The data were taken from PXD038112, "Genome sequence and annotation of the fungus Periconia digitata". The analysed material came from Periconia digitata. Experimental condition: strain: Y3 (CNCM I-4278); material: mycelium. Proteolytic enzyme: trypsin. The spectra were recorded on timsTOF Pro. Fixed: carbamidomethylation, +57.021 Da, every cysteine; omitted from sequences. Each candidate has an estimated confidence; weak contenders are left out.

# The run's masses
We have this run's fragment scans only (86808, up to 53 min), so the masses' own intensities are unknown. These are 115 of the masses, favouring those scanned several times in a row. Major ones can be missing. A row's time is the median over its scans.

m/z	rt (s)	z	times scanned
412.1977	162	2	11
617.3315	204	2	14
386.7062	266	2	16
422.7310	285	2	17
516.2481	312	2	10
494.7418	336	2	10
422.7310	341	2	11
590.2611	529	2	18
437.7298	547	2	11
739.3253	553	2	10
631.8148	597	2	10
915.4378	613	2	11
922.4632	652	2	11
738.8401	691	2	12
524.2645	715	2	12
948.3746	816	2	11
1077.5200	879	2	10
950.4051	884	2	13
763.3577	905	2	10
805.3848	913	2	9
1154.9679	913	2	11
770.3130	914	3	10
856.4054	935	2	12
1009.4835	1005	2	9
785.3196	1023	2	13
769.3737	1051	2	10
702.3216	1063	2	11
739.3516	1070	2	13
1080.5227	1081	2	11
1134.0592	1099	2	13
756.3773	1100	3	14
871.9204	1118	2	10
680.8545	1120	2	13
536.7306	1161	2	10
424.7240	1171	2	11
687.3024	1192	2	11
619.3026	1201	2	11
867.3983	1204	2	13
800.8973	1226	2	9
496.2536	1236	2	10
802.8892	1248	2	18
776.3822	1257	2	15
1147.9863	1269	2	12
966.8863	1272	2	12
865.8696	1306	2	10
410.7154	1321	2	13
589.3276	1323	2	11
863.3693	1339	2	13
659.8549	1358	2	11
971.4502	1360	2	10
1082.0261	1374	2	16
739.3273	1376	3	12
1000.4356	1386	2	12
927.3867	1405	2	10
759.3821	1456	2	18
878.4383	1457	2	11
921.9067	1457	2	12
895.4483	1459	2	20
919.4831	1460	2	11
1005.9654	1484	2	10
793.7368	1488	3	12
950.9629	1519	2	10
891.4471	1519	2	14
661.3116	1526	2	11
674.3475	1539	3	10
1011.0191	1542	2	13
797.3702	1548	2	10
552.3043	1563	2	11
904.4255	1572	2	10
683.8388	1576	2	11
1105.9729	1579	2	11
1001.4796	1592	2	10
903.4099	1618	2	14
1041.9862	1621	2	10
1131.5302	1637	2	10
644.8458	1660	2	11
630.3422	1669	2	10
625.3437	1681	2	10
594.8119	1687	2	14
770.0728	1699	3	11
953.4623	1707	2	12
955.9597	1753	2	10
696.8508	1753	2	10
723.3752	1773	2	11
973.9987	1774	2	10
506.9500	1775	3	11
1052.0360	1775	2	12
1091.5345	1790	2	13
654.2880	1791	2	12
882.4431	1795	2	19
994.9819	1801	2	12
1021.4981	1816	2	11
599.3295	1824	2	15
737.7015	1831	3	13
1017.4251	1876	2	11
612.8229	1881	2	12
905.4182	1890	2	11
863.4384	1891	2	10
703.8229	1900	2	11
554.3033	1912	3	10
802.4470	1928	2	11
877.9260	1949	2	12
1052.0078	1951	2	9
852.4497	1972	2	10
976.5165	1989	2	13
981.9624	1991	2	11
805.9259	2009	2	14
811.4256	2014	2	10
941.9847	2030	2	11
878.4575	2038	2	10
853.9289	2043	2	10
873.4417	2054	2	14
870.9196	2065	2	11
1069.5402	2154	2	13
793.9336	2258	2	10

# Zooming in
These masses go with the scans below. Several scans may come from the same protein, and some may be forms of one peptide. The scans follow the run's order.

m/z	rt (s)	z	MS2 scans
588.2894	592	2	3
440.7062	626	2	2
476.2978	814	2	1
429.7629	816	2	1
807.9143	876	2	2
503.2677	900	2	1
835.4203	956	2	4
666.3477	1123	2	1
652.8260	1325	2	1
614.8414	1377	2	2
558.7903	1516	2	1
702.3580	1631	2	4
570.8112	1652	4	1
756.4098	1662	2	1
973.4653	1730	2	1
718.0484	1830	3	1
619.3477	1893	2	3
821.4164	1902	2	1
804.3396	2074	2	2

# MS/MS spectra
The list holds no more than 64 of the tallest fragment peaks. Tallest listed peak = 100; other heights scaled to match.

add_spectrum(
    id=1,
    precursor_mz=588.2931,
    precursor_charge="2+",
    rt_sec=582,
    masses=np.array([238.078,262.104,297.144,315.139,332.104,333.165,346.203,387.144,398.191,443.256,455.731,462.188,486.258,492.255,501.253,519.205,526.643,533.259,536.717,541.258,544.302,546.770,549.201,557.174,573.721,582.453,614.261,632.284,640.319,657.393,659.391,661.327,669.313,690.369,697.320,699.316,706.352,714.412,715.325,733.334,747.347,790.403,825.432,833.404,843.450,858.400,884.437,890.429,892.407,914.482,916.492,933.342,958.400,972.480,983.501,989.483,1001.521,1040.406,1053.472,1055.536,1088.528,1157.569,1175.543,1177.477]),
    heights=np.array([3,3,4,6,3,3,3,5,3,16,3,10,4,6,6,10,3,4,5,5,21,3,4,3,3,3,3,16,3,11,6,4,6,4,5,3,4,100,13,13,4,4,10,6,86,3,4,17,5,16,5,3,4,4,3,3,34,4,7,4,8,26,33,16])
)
Peptide candidates:
#1 SSSAEGLTPAQK (prob. 99%)
Source protein: K Homology domain-containing protein (PDIGIT_LOCUS5230, A0A9W4XKT4)
Peak assignments: b3 262.104; y3 346.203; y4 443.256; b5 462.188; y10-H2O²⁺ 492.255; b6 519.205; y5 544.302; b7 632.284; y6 657.393; y7 714.412; b8-H2O 715.325; b8 733.334; y8-H2O 825.432; y8 843.450; y9 914.482; y10-H2O 983.501; y10 1001.521

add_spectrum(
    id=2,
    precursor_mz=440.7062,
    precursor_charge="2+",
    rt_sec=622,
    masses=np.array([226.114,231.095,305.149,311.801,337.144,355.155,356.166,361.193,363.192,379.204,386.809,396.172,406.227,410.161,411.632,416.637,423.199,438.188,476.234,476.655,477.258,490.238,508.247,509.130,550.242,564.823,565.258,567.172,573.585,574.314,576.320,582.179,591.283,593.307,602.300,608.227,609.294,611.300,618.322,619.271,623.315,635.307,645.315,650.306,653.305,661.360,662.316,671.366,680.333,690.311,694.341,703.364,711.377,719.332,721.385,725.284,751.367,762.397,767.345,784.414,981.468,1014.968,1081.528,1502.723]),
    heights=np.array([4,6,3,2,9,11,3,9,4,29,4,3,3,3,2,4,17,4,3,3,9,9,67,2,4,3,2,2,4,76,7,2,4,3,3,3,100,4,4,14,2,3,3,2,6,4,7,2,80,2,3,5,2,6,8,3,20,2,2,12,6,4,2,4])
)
Peptide candidates:
#1 EAATEFGR (prob. 99%)
Source protein: K Homology domain-containing protein (PDIGIT_LOCUS5230, A0A9W4XKT4)
Peak assignments: internal TE 231.095; y5²⁺ 305.149; b4-H2O 355.155; y3-H2O 361.193; y3 379.204; y4-H2O 490.238; y4 508.247; y5-H2O 591.283; y5 609.294; y6-H2O 662.316; y6 680.333; y7 751.367

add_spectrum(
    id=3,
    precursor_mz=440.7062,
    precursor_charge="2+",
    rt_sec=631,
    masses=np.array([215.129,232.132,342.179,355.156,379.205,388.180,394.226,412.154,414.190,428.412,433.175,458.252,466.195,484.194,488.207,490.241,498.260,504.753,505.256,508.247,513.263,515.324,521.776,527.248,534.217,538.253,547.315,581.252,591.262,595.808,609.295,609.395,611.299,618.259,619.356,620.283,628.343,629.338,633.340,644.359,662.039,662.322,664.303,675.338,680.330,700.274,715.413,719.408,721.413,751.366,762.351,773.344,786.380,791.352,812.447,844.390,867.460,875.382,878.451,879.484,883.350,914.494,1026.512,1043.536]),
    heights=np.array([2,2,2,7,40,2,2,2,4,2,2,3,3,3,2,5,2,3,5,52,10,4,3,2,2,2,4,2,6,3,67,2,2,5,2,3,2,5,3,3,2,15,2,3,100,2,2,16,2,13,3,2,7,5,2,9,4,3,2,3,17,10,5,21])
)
Same precursor as scan 2 and at about the same time. The peaks in common include scan 2's y3, y4, y5, y6 and y7.
Peptide candidates:
#1 EAATEFGR (prob. 99%)
Source protein: K Homology domain-containing protein (PDIGIT_LOCUS5230, A0A9W4XKT4)
Peak assignments: b4-H2O 355.156; y3 379.205; y4-H2O 490.241; y4 508.247; y5 609.295; y6-H2O 662.322; y6 680.330; y7 751.366

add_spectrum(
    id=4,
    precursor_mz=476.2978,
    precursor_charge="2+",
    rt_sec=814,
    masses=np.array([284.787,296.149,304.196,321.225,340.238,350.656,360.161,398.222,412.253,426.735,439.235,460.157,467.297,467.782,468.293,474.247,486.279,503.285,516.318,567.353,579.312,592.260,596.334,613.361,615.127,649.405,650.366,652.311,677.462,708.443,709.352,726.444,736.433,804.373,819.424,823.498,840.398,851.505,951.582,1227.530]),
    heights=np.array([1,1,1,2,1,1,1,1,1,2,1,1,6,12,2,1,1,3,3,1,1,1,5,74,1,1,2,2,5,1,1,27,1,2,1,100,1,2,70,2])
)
Peptide candidates:
#1 KPLPEIVR (prob. 99%)
Source protein: K Homology domain-containing protein (PDIGIT_LOCUS5230, A0A9W4XKT4)
Peak assignments: b3-H2O 321.225; y7²⁺ 412.253; precursor-H2O²⁺ 467.297; precursor-NH3²⁺ 467.782; y4 516.318; y5-NH3 596.334; y5 613.361; y6-H2O 708.443; y6 726.444; y7 823.498

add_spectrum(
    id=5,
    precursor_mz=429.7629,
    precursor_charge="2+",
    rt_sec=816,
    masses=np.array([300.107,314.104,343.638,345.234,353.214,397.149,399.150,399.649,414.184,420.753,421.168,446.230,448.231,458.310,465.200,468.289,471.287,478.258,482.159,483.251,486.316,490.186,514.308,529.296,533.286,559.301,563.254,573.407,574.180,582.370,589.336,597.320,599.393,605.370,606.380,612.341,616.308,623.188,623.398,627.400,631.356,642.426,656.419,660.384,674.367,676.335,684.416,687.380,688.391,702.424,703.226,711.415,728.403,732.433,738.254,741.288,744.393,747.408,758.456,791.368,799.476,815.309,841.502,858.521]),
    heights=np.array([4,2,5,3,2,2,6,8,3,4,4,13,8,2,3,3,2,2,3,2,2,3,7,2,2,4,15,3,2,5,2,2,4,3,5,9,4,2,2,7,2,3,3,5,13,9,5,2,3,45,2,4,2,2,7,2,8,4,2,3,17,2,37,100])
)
Peptide candidates:
#1 RPFIIGR (prob. 98%)
Source protein: K Homology domain-containing protein (PDIGIT_LOCUS5230, A0A9W4XKT4)
Peak assignments: precursor-H2O²⁺ 420.753; y4 458.310; a4 486.316; b4 514.308; y5 605.370; b5 627.400; a6 656.419; b6 684.416; y6 702.424; precursor 858.521

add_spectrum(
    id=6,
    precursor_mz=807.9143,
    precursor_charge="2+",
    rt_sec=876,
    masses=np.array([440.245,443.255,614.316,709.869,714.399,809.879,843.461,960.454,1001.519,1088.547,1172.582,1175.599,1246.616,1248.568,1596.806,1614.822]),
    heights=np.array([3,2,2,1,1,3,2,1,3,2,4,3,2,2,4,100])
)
Against scan 1, this peptide measures about 439.24 Da heavier. Shared peaks include scan 1's y4, y8 and y10. Shifted by that mass: that scan's b8 to 1172.582 (b13 here).
Peptide candidates:
#1 PVATASSSAEGLTPAQK (prob. 90%)
Source protein: K Homology domain-containing protein (PDIGIT_LOCUS5230, A0A9W4XKT4)
Peak assignments: b5 440.245; y4 443.255; b7 614.316; y15²⁺ 709.869; y8 843.461; y10 1001.519; y11 1088.547; b13 1172.582; y12 1175.599; y13 1246.616; precursor 1614.822

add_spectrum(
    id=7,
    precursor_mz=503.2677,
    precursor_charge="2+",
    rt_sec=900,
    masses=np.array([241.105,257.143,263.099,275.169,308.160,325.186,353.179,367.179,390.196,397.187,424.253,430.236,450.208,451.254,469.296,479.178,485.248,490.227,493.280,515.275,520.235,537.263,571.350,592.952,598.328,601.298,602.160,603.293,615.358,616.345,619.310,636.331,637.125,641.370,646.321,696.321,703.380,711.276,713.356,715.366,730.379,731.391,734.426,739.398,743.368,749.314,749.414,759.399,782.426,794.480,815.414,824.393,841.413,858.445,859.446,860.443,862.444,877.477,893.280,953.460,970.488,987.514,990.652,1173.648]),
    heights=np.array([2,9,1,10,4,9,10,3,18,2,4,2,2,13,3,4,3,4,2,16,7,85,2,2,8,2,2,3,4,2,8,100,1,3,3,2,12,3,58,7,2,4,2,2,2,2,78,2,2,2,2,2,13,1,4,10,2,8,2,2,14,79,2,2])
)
Peptide candidates:
#1 QQIVFDQK (prob. 99%)
Source protein: K Homology domain-containing protein (PDIGIT_LOCUS5230, A0A9W4XKT4)
Peak assignments: internal FD 263.099; y2 275.169; b3-NH3 353.179; y3 390.196; y7-H2O²⁺ 430.236; internal VFDQ 490.227; y4-NH3 520.235; y4 537.263; b5-H2O 598.328; b5 616.345; y5-NH3 619.310; y5 636.331; b6-H2O 713.356; y6 749.414; b7-H2O 841.413; y7-NH3 860.443; y7 877.477

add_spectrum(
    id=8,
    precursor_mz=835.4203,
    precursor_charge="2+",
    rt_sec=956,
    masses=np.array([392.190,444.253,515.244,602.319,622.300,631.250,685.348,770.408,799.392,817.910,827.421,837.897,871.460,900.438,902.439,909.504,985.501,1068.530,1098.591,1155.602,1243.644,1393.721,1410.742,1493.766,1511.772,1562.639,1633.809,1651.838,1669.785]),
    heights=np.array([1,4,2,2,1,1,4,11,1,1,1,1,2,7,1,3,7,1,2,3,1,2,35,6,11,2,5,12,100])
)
Peptide candidates:
#1 ASTPASGINTPASAPTAR (prob. 99%)
Source protein: K Homology domain-containing protein (PDIGIT_LOCUS5230, A0A9W4XKT4)
Peak assignments: y4 444.253; b6 515.244; y6 602.319; b8 685.348; y8 770.408; b9 799.392; y9 871.460; b10 900.438; y10 985.501; b12 1068.530; y11 1098.591; y12 1155.602; y15-NH3 1393.721; y15 1410.742; y16-H2O 1493.766; y16 1511.772

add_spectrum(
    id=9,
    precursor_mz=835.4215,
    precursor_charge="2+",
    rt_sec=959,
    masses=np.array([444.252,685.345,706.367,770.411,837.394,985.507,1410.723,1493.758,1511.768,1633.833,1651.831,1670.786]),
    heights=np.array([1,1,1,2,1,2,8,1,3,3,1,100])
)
Same precursor as scan 8 and at about the same time. Recurring here: scan 8's b8, y4, y8, y10, y15 and y16.
Peptide candidates:
#1 ASTPASGINTPASAPTAR (prob. 90%)
Source protein: K Homology domain-containing protein (PDIGIT_LOCUS5230, A0A9W4XKT4)
Peak assignments: y4 444.252; b8 685.345; y8 770.411; y10 985.507; y15 1410.723; y16-H2O 1493.758; y16 1511.768

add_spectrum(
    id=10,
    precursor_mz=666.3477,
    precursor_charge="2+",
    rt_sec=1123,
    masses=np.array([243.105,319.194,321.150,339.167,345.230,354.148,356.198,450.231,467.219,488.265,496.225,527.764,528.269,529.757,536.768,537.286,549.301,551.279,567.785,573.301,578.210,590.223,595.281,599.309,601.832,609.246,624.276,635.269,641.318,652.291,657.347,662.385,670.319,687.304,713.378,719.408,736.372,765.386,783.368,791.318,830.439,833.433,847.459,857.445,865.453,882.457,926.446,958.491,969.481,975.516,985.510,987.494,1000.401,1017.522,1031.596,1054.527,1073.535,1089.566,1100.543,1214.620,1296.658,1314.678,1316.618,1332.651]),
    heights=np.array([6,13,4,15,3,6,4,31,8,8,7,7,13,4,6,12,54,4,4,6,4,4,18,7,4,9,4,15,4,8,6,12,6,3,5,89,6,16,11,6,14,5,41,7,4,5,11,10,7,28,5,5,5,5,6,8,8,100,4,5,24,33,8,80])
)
Peptide candidates:
#1 EINQQGIVMTAK (prob. 99%)
Source protein: Uncharacterized protein (PDIGIT_LOCUS5100, A0A9W4UBR8)
Peak assignments: internal NQ 243.105; y3 319.194; b3-H2O 339.167; y4 450.231; b4-H2O 467.219; y9²⁺ 488.265; y10-NH3²⁺ 536.768; y5 549.301; b5-H2O 595.281; y11²⁺ 601.832; b6-H2O 652.291; precursor-H2O²⁺ 657.347; y6 662.385; b6 670.319; y7 719.408; b7-H2O 765.386; y8-NH3 830.439; y8 847.459; b8-NH3 865.453; b8 882.457; y9-NH3 958.491; y9 975.516; y10 1089.566

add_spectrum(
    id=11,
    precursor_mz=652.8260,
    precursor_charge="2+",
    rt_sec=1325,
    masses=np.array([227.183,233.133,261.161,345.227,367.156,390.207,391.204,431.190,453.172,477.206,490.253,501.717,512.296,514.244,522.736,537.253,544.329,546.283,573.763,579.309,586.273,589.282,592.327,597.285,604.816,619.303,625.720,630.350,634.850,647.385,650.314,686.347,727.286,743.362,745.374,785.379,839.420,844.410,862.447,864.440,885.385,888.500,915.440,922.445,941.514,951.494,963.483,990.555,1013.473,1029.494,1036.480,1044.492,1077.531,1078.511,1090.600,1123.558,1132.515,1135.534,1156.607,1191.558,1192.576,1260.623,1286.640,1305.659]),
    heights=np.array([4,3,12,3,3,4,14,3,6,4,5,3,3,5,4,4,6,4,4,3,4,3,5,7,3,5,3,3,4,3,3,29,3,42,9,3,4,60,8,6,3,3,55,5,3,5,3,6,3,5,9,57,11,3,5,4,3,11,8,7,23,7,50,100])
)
Peptide candidates:
#1 IFEATGPEDAVR (prob. 99%)
Source protein: K Homology domain-containing protein (PDIGIT_LOCUS5230, A0A9W4XKT4)
Peak assignments: b2 261.161; y3 345.227; b3 390.207; y10-NH3²⁺ 514.244; b6 619.303; y6 686.347; y7 743.362; y8 844.410; y9 915.440; b10-H2O 1013.473; y10 1044.492; y11 1191.558

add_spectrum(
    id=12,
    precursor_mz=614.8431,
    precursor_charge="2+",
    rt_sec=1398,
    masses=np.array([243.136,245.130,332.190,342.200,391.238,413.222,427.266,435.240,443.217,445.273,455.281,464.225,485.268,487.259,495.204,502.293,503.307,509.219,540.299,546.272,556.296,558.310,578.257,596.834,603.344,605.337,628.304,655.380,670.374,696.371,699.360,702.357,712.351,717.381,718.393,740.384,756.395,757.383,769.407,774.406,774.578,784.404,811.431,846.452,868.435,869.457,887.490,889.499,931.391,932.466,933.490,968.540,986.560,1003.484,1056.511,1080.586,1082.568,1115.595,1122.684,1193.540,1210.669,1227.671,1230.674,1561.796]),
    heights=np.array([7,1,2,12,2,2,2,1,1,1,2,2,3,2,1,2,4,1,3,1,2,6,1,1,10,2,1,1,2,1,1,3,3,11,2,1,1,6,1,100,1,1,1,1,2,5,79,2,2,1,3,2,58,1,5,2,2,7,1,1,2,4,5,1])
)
Peptide candidates:
#1 LEVIGNTGLNAK (prob. 99%)
Source protein: Uncharacterized protein (PDIGIT_LOCUS5100, A0A9W4UBR8)
Peak assignments: b2 243.136; y3 332.190; b3 342.200; y4-H2O 427.266; y9-H2O²⁺ 435.240; y4 445.273; b4 455.281; y5-NH3 485.268; y5 502.293; y11²⁺ 558.310; y6 603.344; y7-H2O 699.360; y7 717.381; y8-H2O 756.395; y8-NH3 757.383; y8 774.406; b8 784.404; y9 887.490; y10-H2O 968.540; y10 986.560; b11 1082.568; y11 1115.595

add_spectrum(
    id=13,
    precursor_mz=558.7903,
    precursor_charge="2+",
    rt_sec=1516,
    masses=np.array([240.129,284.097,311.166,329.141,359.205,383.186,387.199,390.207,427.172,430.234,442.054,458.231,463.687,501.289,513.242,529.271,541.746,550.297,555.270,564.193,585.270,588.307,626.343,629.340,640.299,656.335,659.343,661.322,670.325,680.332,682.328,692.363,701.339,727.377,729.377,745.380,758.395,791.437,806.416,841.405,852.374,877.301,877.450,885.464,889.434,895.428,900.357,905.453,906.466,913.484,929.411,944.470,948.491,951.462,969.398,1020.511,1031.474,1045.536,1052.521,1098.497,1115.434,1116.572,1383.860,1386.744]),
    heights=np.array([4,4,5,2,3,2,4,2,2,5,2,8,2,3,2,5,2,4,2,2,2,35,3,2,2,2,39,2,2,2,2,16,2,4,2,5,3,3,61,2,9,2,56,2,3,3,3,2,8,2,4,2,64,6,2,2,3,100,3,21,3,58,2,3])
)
Peptide candidates:
#1 APAAFAPTWGK (prob. 99%)
Source protein: K Homology domain-containing protein (PDIGIT_LOCUS5230, A0A9W4XKT4)
Peak assignments: b3 240.129; b4 311.166; internal PAAF 387.199; y3 390.207; y8-H2O²⁺ 430.234; b5 458.231; b6 529.271; y5 588.307; y6 659.343; b8 727.377; y7 806.416; y8 877.450; b9-H2O 895.428; y9 948.491; y10 1045.536; precursor 1116.572

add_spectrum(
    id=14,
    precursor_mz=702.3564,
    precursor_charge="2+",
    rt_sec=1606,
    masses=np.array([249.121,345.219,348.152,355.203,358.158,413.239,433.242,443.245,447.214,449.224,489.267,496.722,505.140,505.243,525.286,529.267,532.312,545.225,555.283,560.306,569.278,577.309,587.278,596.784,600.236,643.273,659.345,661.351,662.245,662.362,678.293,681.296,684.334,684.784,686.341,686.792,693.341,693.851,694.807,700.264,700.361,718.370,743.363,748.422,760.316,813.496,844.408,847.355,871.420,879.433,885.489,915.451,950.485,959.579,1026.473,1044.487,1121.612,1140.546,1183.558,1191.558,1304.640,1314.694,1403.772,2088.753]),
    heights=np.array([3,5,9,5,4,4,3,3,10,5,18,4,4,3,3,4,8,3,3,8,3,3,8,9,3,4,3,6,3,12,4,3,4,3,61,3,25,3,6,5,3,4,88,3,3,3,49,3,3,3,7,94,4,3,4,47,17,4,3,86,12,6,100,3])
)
Relative to scan 11, the neutral mass is about 99.06 Da heavier. Shared peaks include scan 11's y3, y6, y7, y8, y9, y10 and y11. Shifted by that mass: that scan's b3 to 489.267 (b4 here), b6 to 718.370 (b7 here).
Peptide candidates:
#1 VIFEATGPEDAVR (prob. 99%)
Source protein: K Homology domain-containing protein (PDIGIT_LOCUS5230, A0A9W4XKT4)
Peak assignments: y3 345.219; internal FEA 348.152; y9-H2O²⁺ 449.224; b4 489.267; a5 532.312; b5 560.306; y11-H2O²⁺ 587.278; b6 661.351; y6 686.341; precursor-NH3²⁺ 693.851; b7-H2O 700.361; b7 718.370; y7 743.363; y8 844.408; y9 915.451; y10-H2O 1026.473; y10 1044.487; y11 1191.558; y12 1304.640

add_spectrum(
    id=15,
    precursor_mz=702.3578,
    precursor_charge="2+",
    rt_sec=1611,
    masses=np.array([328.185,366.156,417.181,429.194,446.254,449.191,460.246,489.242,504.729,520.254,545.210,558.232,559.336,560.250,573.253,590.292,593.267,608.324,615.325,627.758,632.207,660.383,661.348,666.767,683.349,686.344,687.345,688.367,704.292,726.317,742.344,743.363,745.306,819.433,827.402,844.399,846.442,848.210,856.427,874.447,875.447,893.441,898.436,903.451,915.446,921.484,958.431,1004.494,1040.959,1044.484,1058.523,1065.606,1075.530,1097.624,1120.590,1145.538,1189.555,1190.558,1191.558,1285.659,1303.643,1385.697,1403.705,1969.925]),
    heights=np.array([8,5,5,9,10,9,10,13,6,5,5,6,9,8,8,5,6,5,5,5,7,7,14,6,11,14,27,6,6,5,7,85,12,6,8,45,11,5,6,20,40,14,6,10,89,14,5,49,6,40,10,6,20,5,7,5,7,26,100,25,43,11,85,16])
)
Same precursor as scan 14 and at about the same time. Shared peaks include scan 14's b6, y6, y7, y8, y9, y10 and y11.
Peptide candidates:
#1 VIFEATGPEDAVR (prob. 99%)
Source protein: K Homology domain-containing protein (PDIGIT_LOCUS5230, A0A9W4XKT4)
Peak assignments: y4 460.246; b6 661.348; y6 686.344; y7 743.363; y8 844.399; y9-NH3 898.436; y9 915.446; y10 1044.484; y11 1191.558; precursor 1403.705
Looks chimeric with: VLDAEGEEIGELK, 2+, precursor 701.35. Ions: b3 328.185; y4 446.254; y8 874.447; y11 1189.555

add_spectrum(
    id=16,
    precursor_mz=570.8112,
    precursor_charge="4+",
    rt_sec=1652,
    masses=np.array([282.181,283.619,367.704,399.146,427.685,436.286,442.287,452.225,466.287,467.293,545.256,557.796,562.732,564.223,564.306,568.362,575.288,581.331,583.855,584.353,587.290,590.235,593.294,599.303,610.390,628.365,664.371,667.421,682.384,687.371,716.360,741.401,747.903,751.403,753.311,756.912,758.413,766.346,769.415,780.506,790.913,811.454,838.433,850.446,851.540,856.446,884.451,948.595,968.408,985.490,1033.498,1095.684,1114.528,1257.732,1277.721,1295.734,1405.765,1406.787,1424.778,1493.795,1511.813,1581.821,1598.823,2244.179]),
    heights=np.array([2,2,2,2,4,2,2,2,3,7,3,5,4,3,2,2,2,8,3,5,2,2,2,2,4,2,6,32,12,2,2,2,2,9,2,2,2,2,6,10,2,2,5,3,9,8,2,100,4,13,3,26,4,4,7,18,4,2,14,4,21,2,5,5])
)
Peptide candidates:
#1 KGPALNTSSEEAFPALGPIKPR (prob. 99%)
Source protein: K Homology domain-containing protein (PDIGIT_LOCUS5230, A0A9W4XKT4)
Peak assignments: internal PAL 282.181; internal PIKP 436.286; y9-NH3²⁺ 466.287; b5 467.293; b6-NH3 564.306; b6 581.331; y11²⁺ 583.855; b12²⁺ 593.294; y5 610.390; b7-H2O 664.371; y6 667.421; b7 682.384; y14-NH3²⁺ 747.903; b8-H2O 751.403; b8 769.415; y7 780.506; y15-H2O²⁺ 790.913; b9-H2O 838.433; y16²⁺ 850.446; y8 851.540; b9 856.446; b18²⁺ 884.451; y9 948.595; b10 985.490; b11 1114.528; y12-H2O 1277.721; y12 1295.734; y13-H2O 1406.787; y13 1424.778; y14-H2O 1493.795; y14 1511.813; y15-NH3 1581.821; y15 1598.823

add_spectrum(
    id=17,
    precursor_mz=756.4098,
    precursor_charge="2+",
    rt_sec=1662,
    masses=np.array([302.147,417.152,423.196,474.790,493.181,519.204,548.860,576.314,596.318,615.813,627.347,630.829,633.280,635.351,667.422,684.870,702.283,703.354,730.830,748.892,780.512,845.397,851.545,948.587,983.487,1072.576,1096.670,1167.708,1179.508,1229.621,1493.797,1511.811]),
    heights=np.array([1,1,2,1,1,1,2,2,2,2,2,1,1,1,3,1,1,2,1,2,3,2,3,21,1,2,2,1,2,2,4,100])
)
Compared with scan 16, the neutral mass is about 768.41 Da lighter. The peaks in common include scan 16's y6, y7, y8 and y9.
Peptide candidates:
#1 SEEAFPALGPIKPR (prob. 80%)
Source protein: K Homology domain-containing protein (PDIGIT_LOCUS5230, A0A9W4XKT4), if the peptide is right
Peak assignments: y6 667.422; y7 780.512; b8 845.397; y8 851.545; y9 948.587; precursor 1511.811

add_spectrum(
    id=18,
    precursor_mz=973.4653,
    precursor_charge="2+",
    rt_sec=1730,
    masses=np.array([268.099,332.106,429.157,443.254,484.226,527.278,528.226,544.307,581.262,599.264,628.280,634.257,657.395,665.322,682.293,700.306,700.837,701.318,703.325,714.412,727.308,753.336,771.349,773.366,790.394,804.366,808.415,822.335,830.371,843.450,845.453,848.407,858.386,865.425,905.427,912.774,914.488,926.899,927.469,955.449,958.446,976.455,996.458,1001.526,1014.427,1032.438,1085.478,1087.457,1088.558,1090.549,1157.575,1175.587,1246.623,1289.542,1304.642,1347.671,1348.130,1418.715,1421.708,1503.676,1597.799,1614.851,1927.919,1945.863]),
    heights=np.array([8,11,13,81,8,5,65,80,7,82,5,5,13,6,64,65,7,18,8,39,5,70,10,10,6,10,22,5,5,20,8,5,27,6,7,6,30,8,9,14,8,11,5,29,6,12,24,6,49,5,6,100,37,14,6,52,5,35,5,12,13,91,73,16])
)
Compared with scan 6, this peptide measures about 331.10 Da heavier. Shared peaks include scan 6's y4, y8, y10, y11, y12 and y13. Shifted by that mass: that scan's b5 to 771.349 (b8 here), b13 to 1503.676 (b16 here).
Peptide candidates:
#1 (+42.01)-SSDPVATASSSAEGLTPAQK (prob. 99%)
Source protein: K Homology domain-containing protein (PDIGIT_LOCUS5230, A0A9W4XKT4)
Peak assignments: b3 332.106; b4 429.157; y4 443.254; y5-NH3 527.278; b5 528.226; y5 544.307; b6-H2O 581.262; b6 599.264; y6 657.395; b7-H2O 682.293; b7 700.306; y7 714.412; b8-H2O 753.336; b8 771.349; y8 843.450; b9 858.386; y18²⁺ 865.425; y9 914.488; y10 1001.526; b11-H2O 1014.427; b11 1032.438; b12-H2O 1085.478; y11 1088.558; y12-H2O 1157.575; y12 1175.587; y13 1246.623; b14 1289.542; y14 1347.671; y15 1418.715; b16 1503.676; y17-NH3 1597.799; y17 1614.851

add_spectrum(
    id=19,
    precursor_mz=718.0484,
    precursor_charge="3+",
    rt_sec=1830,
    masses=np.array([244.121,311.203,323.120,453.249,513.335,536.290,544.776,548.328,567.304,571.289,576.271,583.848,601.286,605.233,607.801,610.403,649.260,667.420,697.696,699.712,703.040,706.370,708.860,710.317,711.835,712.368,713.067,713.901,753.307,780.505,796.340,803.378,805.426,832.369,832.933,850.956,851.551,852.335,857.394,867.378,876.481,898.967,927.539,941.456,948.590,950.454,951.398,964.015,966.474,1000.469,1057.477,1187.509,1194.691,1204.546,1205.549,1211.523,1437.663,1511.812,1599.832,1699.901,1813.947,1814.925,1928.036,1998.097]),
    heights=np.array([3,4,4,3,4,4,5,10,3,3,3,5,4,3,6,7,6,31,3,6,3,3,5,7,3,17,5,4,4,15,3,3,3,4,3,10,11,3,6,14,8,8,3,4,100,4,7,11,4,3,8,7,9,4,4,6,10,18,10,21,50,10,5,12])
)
Against scan 16, the neutral mass is about 128.09 Da lighter. Shared peaks include scan 16's y5, y6, y7, y8, y9, y11²⁺ and y14. Moved by the same mass: that scan's b6 to 453.249 (b5 here), b10 to 857.394 (b9 here).
Peptide candidates:
#1 GPALNTSSEEAFPALGPIKPR (prob. 99%)
Source protein: K Homology domain-containing protein (PDIGIT_LOCUS5230, A0A9W4XKT4)
Peak assignments: b5 453.249; b6-H2O 536.290; y10²⁺ 548.328; y11²⁺ 583.848; y5 610.403; y6 667.420; precursor-NH3³⁺ 712.368; y7 780.505; y8 851.551; b9 857.394; y17-NH3²⁺ 898.967; y9 948.590; y18²⁺ 964.015; b11 1057.477; b12-NH3 1187.509; b12 1204.546; b12 M+1 1205.549; y14 1511.812; y16 1699.901; y17 1813.947; y19 1998.097

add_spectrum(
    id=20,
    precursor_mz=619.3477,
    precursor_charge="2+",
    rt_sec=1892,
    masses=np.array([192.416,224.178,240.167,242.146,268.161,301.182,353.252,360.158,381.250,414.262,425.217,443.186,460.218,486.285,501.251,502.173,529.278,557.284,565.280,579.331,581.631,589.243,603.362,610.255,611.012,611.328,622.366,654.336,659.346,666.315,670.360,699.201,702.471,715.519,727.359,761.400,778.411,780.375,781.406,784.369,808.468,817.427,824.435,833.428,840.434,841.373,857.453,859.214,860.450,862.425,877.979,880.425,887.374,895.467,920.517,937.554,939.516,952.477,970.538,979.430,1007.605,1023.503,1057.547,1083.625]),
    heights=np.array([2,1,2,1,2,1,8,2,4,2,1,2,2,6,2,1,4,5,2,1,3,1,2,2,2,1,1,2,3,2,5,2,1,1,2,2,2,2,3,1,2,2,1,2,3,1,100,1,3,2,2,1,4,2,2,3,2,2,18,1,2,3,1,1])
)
Peptide candidates:
#1 GPILPTMNLPGK (prob. 99%)
Source protein: K Homology domain-containing protein (PDIGIT_LOCUS5230, A0A9W4XKT4)
Peak assignments: a3 240.167; b3 268.161; y3 301.182; a4 353.252; b4 381.250; internal TMNL 460.218; y6 659.346; b8 824.435; y8-NH3 840.434; y8 857.453; y9 970.538; y10 1083.625

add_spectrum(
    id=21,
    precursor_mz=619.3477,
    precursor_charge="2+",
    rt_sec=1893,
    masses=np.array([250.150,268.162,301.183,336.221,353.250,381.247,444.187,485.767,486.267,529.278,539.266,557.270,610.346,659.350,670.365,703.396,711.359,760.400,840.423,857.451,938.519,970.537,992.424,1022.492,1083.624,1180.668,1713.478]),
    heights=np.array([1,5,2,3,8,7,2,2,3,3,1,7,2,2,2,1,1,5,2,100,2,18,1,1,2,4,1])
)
The same precursor as scan 20 and at about the same time. Shared peaks include scan 20's b3, b4, y3, y6, y8, y9 and y10.
Peptide candidates:
#1 GPILPTMNLPGK (prob. 99%)
Source protein: K Homology domain-containing protein (PDIGIT_LOCUS5230, A0A9W4XKT4)
Peak assignments: b3-H2O 250.150; b3 268.162; y3 301.183; a4 353.250; b4 381.247; internal PTMN 444.187; y9²⁺ 485.767; internal PTMNL 557.270; precursor-H2O²⁺ 610.346; y6 659.350; y7 760.400; y8-NH3 840.423; y8 857.451; y9 970.537; y10 1083.624; y11 1180.668

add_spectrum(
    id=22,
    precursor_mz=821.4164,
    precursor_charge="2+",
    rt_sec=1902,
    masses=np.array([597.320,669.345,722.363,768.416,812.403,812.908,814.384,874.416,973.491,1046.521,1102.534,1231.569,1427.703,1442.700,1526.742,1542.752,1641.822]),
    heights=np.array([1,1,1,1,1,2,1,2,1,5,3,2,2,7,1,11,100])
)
Peptide candidates:
#1 VPTLEEVNDELVER (prob. 90%)
Source protein: Pre-mRNA-splicing factor ISY1 (PDIGIT_LOCUS7538, A0A9W4UDN0)
Peak assignments: b6 669.345; b7 768.416; precursor-H2O²⁺ 812.403; precursor-NH3²⁺ 812.908; y7 874.416; y8 973.491; y9 1102.534; y10 1231.569; y12-H2O 1427.703; y13 1542.752; precursor 1641.822

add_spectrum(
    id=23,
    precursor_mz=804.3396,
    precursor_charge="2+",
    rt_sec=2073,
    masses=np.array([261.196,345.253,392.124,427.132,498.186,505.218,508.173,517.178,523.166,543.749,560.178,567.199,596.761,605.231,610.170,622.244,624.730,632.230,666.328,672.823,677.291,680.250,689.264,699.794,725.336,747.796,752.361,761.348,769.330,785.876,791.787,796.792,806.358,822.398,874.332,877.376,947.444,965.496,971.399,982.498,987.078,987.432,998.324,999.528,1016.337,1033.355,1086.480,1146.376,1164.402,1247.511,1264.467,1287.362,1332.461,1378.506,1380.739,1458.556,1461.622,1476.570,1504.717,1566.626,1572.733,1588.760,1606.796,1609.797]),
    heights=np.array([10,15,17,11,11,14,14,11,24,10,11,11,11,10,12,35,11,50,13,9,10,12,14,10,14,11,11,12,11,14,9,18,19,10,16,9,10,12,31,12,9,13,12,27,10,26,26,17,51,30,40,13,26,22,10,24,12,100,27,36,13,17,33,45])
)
Peptide candidates:
#1 QEEGEDEDTMVNVL (prob. 60%)
Source protein: K Homology domain-containing protein (PDIGIT_LOCUS5230, A0A9W4XKT4), if the peptide is right
Peak assignments: b9-NH3 1016.337; b9 1033.355; b10-H2O 1146.376; b10 1164.402; b13-H2O 1458.556; y13-H2O 1461.622; b13 1476.570

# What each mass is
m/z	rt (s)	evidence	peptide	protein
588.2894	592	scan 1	SSSAEGLTPAQK	K Homology domain-containing protein (A0A9W4XKT4)
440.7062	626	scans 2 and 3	EAATEFGR	K Homology domain-containing protein (A0A9W4XKT4)
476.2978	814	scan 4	KPLPEIVR	K Homology domain-containing protein (A0A9W4XKT4)
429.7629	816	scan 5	RPFIIGR	K Homology domain-containing protein (A0A9W4XKT4)
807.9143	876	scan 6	PVATASSSAEGLTPAQK	K Homology domain-containing protein (A0A9W4XKT4)
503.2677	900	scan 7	QQIVFDQK	K Homology domain-containing protein (A0A9W4XKT4)
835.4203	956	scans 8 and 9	ASTPASGINTPASAPTAR	K Homology domain-containing protein (A0A9W4XKT4)
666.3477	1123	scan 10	EINQQGIVMTAK	Uncharacterized protein (A0A9W4UBR8)
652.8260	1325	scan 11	IFEATGPEDAVR	K Homology domain-containing protein (A0A9W4XKT4)
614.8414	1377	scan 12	LEVIGNTGLNAK	Uncharacterized protein (A0A9W4UBR8)
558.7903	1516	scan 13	APAAFAPTWGK	K Homology domain-containing protein (A0A9W4XKT4)
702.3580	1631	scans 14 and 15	VIFEATGPEDAVR	K Homology domain-containing protein (A0A9W4XKT4)
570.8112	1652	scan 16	KGPALNTSSEEAFPALGPIKPR	K Homology domain-containing protein (A0A9W4XKT4)
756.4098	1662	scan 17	SEEAFPALGPIKPR (uncertain)	K Homology domain-containing protein (A0A9W4XKT4), if the peptide is right
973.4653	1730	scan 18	(+42.01)-SSDPVATASSSAEGLTPAQK	K Homology domain-containing protein (A0A9W4XKT4)
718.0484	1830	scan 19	GPALNTSSEEAFPALGPIKPR	K Homology domain-containing protein (A0A9W4XKT4)
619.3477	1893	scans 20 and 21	GPILPTMNLPGK	K Homology domain-containing protein (A0A9W4XKT4)
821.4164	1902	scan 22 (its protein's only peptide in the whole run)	VPTLEEVNDELVER	Pre-mRNA-splicing factor ISY1 (A0A9W4UDN0) (rests on one peptide)
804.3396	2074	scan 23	QEEGEDEDTMVNVL (uncertain)	K Homology domain-containing protein (A0A9W4XKT4), if the peptide is right

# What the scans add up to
- Scans 1, 2, 3, 4, 5, 6, 7, 8, 9, 11, 13, 14, 15, 16, 18, 19, 20 and 21: 14 peptides of K Homology domain-containing protein (PDIGIT_LOCUS5230, A0A9W4XKT4). These scans cover residues 2-21, 77-109, 133-162, 165-172, 182-189, 210-222, 227-234 and 247-253 of its 1320 residues. Scans 17 and 23 may belong here too.
- Scans 10 and 12: 2 peptides of Uncharacterized protein (PDIGIT_LOCUS5100, A0A9W4UBR8). These scans cover residues 147-158 and 261-272 of its 360 residues.